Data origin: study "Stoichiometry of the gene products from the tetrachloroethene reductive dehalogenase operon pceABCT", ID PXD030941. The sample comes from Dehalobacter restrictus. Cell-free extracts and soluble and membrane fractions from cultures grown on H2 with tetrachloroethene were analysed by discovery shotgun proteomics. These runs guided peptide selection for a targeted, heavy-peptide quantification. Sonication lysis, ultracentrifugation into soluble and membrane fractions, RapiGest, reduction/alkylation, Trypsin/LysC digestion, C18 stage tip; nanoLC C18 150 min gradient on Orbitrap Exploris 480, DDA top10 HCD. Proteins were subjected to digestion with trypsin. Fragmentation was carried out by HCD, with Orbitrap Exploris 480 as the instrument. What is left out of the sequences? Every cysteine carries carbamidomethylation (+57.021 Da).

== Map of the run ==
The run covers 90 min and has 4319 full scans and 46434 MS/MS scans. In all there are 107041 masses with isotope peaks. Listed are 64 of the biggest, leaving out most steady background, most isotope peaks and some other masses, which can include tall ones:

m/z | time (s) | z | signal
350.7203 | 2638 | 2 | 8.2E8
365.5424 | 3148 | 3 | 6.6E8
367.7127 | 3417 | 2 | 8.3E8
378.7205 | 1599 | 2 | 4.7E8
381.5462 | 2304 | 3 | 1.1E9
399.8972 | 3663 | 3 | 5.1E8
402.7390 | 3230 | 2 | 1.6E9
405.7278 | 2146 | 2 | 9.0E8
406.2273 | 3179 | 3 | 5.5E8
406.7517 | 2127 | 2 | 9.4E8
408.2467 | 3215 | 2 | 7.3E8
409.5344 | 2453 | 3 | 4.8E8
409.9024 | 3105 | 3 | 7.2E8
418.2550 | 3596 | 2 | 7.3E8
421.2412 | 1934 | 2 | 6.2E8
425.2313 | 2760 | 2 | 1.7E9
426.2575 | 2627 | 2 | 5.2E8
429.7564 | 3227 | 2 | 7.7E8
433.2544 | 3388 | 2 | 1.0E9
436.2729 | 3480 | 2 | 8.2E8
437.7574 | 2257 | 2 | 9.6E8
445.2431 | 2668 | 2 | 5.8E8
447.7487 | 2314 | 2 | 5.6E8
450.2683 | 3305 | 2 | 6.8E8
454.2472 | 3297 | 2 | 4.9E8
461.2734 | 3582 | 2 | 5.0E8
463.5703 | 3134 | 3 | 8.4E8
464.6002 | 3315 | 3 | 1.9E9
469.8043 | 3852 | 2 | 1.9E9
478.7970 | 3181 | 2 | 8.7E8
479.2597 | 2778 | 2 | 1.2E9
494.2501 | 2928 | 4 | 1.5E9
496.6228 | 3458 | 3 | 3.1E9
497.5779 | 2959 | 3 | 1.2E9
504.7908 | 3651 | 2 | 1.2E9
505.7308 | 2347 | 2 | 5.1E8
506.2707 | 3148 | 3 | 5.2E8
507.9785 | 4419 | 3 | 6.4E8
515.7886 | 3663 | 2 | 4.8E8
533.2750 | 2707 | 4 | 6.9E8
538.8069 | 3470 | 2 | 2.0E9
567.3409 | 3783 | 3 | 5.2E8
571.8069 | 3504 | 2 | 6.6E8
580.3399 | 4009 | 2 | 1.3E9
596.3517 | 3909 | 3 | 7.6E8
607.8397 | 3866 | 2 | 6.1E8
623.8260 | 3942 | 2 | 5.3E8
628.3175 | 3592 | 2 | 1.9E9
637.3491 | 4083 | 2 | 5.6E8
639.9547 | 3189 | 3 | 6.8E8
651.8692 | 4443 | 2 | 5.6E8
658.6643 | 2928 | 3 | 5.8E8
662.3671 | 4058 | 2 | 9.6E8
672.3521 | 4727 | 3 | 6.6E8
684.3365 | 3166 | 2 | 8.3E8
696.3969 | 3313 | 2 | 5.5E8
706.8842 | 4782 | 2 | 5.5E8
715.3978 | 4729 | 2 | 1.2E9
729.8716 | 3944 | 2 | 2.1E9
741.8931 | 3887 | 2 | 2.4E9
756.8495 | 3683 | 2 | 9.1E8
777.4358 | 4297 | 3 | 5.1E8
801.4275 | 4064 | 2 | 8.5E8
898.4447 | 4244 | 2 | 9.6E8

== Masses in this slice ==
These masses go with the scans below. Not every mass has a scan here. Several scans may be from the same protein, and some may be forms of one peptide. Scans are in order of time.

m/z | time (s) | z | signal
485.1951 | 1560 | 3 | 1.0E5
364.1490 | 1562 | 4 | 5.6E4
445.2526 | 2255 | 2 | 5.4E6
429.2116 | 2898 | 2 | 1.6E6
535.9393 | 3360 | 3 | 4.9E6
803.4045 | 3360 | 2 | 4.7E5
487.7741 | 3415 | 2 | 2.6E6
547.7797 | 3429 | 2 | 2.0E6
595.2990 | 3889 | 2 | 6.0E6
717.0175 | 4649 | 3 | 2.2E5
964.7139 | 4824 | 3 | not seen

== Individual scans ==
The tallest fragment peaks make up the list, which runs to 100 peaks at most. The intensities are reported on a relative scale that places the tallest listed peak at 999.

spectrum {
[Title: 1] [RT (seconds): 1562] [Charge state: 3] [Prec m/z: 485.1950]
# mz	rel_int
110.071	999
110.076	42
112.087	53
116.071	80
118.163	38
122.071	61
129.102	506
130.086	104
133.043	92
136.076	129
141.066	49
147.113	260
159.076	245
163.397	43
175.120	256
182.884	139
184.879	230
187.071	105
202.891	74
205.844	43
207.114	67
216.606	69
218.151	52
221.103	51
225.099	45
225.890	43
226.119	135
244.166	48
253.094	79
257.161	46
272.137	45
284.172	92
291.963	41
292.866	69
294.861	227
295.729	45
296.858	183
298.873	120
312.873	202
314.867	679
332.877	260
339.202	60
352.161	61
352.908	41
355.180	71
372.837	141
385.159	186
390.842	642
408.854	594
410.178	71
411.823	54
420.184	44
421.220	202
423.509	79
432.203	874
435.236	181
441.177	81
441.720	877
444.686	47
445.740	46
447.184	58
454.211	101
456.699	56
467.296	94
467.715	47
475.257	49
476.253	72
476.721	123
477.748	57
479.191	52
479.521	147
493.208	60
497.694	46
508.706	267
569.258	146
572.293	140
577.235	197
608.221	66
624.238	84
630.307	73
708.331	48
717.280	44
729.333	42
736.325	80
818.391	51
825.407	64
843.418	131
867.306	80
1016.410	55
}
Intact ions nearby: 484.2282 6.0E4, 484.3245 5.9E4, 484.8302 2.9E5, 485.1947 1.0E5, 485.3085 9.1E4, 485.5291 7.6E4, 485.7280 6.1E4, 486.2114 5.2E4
Marked peaks: 110.071 immonium H; 112.087 immonium R-NH3; 133.043 immonium C(cam); 159.076 a2; 175.120 y1; 187.071 b2; 216.606 y3 2+; 385.159 y9 3+; 432.203 y3; 479.191 precursor-H2O 3+; 479.521 precursor-NH3 3+; 508.706 y8 2+; 569.258 y4; 577.235 y9 2+; 624.238 b6; 867.306 b8-H2O; 1016.410 y8
Peptide: DANHGECTHPCR, probability 99%

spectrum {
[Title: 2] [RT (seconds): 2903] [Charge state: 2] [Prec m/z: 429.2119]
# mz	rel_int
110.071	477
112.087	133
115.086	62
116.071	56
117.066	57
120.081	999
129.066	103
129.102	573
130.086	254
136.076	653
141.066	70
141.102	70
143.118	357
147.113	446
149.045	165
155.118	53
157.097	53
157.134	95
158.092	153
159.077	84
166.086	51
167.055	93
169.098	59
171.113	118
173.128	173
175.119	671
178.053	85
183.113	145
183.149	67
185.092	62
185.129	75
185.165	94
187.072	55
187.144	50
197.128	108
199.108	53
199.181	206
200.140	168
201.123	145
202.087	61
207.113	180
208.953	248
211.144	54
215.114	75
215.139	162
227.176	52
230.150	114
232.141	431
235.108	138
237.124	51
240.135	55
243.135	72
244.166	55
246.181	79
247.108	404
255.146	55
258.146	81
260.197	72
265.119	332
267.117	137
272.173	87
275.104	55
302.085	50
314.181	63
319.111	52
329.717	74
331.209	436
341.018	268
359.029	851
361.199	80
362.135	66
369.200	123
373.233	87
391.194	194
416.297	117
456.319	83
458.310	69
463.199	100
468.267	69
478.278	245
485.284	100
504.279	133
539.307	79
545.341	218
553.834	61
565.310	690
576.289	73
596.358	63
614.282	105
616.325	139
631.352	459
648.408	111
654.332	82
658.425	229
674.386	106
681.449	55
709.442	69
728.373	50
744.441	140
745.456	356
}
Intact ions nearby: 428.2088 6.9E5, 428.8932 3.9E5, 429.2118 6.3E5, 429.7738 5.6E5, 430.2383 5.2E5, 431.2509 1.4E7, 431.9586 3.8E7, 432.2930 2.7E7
Marked peaks: 112.087 immonium R-NH3; 120.081 immonium F; 136.076 immonium Y; 158.092 y1-NH3; 175.119 y1; 215.114 y2-NH3; 232.141 y2; 265.119 a2; 275.104 b2-H2O; 314.181 y3-NH3; 331.209 y3; 362.135 b3-H2O; 478.278 y4; 565.310 y5; 728.373 y6
Peptide: EYSFVGR, probability 98%

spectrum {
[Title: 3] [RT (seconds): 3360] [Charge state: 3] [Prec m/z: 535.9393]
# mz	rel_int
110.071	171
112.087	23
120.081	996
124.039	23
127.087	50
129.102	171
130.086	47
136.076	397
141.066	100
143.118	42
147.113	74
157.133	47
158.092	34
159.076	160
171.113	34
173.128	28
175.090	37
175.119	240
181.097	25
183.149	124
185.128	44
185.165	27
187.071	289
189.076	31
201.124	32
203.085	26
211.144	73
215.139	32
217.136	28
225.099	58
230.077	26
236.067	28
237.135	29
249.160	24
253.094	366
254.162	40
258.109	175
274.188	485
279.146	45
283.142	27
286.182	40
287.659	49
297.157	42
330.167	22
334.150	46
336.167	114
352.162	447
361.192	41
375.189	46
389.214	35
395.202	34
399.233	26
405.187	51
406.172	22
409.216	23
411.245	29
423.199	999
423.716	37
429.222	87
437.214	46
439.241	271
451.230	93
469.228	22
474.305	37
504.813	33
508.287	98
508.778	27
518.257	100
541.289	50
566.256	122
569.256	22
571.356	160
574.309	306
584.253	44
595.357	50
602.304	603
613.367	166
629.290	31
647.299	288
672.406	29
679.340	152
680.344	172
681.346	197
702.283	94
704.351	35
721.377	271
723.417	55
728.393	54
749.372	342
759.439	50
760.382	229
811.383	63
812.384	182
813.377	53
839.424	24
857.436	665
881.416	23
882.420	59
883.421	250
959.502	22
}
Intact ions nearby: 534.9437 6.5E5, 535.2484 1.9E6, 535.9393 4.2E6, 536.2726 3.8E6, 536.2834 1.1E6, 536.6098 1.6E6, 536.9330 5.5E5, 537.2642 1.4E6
Marked peaks: 112.087 immonium R-NH3; 120.081 immonium F; 136.076 immonium Y; 158.092 y1-NH3; 175.119 y1; 183.149 internal PL-CO; 211.144 internal PL; 237.135 b2-NH3; 254.162 b2; 274.188 y2; 283.142 internal PGQ; 375.189 b6 2+; 389.214 y3; 411.245 a4; 423.716 b7 2+; 429.222 y7 2+; 439.241 b4; 469.228 internal PLEE; 518.257 y4; 574.309 a5; 584.253 internal PLEED; 602.304 b5; 629.290 y5-H2O; 647.299 y5; 721.377 a6; 749.372 b6; 760.382 y6; 839.424 y7-H2O; 857.436 y7; 959.502 b8
Peptide: RPGQYFPLEEDVR, probability 99%

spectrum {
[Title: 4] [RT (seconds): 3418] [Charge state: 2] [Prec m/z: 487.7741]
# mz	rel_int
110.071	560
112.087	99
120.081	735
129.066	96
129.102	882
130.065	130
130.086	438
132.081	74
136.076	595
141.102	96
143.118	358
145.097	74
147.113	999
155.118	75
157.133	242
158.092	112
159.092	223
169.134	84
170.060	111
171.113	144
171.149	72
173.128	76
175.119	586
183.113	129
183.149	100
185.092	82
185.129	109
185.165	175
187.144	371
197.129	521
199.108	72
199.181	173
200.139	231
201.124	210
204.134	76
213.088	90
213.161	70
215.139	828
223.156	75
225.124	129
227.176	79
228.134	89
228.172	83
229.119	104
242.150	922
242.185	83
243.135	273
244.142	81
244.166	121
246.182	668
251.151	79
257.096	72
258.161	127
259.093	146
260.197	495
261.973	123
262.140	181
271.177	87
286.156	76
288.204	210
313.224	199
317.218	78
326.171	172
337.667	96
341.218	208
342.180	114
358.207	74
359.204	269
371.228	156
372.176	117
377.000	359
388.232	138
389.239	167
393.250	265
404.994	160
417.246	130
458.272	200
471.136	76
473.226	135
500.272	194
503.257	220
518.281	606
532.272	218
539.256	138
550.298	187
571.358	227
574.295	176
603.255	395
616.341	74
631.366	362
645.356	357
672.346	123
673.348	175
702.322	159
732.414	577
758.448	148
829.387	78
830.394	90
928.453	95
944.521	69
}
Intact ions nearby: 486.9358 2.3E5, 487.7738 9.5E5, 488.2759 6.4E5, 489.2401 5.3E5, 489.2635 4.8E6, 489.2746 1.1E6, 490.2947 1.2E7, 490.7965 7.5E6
Marked peaks: 129.102 y1-H2O; 130.086 y1-NH3; 147.113 y1; 215.139 a2; 225.124 b2-H2O; 242.185 y2-H2O; 243.135 b2; 260.197 y2; 326.171 b3-H2O; 371.228 y3-H2O; 372.176 internal LEE; 389.239 y3; 473.226 internal TLEE; 500.272 y4-H2O; 518.281 y4; 631.366 y5; 732.414 y6
Peptide: ELTLEELK, probability 98%

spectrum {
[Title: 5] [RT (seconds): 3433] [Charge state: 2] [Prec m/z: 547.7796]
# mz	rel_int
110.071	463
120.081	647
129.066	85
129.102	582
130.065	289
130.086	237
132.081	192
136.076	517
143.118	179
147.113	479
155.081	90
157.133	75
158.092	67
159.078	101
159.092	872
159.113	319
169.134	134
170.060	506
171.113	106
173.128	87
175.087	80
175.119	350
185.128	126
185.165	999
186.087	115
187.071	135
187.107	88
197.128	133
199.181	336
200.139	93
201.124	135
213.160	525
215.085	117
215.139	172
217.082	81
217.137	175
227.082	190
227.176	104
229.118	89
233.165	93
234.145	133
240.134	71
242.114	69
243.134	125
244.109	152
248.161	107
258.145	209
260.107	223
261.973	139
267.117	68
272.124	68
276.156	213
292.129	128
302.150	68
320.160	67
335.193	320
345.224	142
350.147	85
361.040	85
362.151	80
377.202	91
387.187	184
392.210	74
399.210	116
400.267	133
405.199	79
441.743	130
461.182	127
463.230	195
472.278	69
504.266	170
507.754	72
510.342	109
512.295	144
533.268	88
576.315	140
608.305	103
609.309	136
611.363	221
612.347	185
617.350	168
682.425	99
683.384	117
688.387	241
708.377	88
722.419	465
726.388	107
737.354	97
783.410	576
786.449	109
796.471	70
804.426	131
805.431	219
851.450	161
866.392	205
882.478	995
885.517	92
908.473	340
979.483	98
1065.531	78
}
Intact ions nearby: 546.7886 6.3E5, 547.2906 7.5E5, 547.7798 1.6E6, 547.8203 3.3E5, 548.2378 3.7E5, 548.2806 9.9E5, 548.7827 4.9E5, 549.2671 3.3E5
Marked peaks: 129.102 y1-H2O; 130.086 y1-NH3; 136.076 immonium Y; 147.113 y1; 159.092 immonium W; 244.109 b2; 258.145 y2-H2O; 276.156 y2; 292.129 internal GYA; 387.187 y3-H2O; 405.199 y3; 504.266 y4; 617.350 y5; 688.387 y6; 851.450 y7; 908.473 y8
Peptide: WGYALVEEK, probability 99%
Likely co-fragmented peptide: VGDEIEIVGLSEKPR/3 at m/z 547.63, with 175.119 y1; 272.124 b3; 400.267 y3; 786.449 y7; 885.517 y8

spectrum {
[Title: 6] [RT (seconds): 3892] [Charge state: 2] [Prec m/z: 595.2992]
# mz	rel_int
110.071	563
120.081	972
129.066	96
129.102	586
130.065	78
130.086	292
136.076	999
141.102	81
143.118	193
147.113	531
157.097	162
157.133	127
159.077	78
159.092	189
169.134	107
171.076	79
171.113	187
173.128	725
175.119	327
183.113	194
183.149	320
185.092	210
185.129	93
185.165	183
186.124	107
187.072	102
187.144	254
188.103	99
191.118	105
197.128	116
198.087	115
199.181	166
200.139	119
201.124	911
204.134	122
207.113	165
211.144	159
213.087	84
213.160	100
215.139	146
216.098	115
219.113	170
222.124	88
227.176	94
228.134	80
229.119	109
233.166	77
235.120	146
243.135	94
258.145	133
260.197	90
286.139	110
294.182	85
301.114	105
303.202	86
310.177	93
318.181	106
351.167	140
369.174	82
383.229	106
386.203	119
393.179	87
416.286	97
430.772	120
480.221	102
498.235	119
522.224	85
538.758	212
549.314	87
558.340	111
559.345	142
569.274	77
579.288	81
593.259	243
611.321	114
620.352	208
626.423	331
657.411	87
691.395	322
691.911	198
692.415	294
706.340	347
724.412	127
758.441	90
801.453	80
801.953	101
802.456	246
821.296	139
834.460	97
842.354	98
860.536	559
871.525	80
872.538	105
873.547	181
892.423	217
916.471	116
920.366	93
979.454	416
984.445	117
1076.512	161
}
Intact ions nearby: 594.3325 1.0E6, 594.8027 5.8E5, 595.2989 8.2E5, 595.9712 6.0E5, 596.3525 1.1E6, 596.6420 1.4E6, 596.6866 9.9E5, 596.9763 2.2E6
Marked peaks: 129.102 y1-H2O; 130.086 y1-NH3; 147.113 y1; 159.092 immonium W; 183.149 a2; 211.144 b2; 393.179 y3; 522.224 y4; 538.758 y9 2+; 593.259 y5; 706.340 y6; 892.423 y7; 979.454 y8; 1076.512 y9
Peptide: IPSWLAEMDK, probability 99%

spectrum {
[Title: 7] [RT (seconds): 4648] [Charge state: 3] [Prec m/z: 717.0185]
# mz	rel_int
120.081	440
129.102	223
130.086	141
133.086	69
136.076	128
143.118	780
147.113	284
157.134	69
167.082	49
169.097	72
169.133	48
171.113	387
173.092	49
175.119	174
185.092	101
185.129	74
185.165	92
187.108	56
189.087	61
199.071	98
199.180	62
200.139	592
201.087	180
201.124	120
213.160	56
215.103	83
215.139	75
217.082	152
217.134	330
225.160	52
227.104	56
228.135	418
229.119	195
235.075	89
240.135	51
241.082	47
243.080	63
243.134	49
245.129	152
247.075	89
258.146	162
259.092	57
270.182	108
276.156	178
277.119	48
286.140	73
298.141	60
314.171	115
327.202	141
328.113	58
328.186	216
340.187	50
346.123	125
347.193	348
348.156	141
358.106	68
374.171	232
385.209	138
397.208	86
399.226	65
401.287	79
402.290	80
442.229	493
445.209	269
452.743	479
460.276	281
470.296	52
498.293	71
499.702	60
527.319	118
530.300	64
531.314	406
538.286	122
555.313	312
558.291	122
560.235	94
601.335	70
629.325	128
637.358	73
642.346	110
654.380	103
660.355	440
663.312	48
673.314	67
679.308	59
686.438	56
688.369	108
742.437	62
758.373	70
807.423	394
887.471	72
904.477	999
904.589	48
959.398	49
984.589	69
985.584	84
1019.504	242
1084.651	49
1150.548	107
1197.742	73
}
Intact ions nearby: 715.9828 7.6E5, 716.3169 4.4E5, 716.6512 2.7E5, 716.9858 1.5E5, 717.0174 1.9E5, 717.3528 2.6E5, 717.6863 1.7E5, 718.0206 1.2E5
Marked peaks: none
Peptide: unassigned

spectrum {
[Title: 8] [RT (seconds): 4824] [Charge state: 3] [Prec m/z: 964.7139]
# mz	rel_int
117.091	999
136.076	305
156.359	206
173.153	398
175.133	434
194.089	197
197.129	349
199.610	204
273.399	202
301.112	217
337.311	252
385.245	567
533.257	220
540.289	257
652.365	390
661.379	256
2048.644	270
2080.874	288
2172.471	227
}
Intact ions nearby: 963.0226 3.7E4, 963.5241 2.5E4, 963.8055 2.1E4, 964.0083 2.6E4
Marked peaks: none
Peptide: no confident match

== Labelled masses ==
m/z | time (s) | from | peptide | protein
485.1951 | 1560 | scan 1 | DANHGECTHPCR | Peptidase U32 (A0A857DHT2)
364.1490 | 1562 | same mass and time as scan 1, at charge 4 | DANHGECTHPCR | Peptidase U32 (A0A857DHT2)
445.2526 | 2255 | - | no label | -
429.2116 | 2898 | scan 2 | EYSFVGR | Peptidase U32 (A0A857DHT2)
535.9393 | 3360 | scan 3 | RPGQYFPLEEDVR | Peptidase U32 (A0A857DHT2)
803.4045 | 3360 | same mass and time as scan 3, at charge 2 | RPGQYFPLEEDVR | Peptidase U32 (A0A857DHT2)
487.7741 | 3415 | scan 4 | ELTLEELK | Peptidase U32 (A0A857DHT2)
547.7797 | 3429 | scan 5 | WGYALVEEK | Peptidase U32 (A0A857DHT2)
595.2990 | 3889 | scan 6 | IPSWLAEMDK | Peptidase U32 (A0A857DHT2)
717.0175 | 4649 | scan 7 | no label | -
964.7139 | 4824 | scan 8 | no label | -

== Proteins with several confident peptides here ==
- Scans 1, 2, 3, 4, 5 and 6: 6 peptides of Peptidase U32 (GQ588_06700, A0A857DHT2). These scans cover residues 143-150, 186-219, 284-293 and 323-329 of its 417 residues.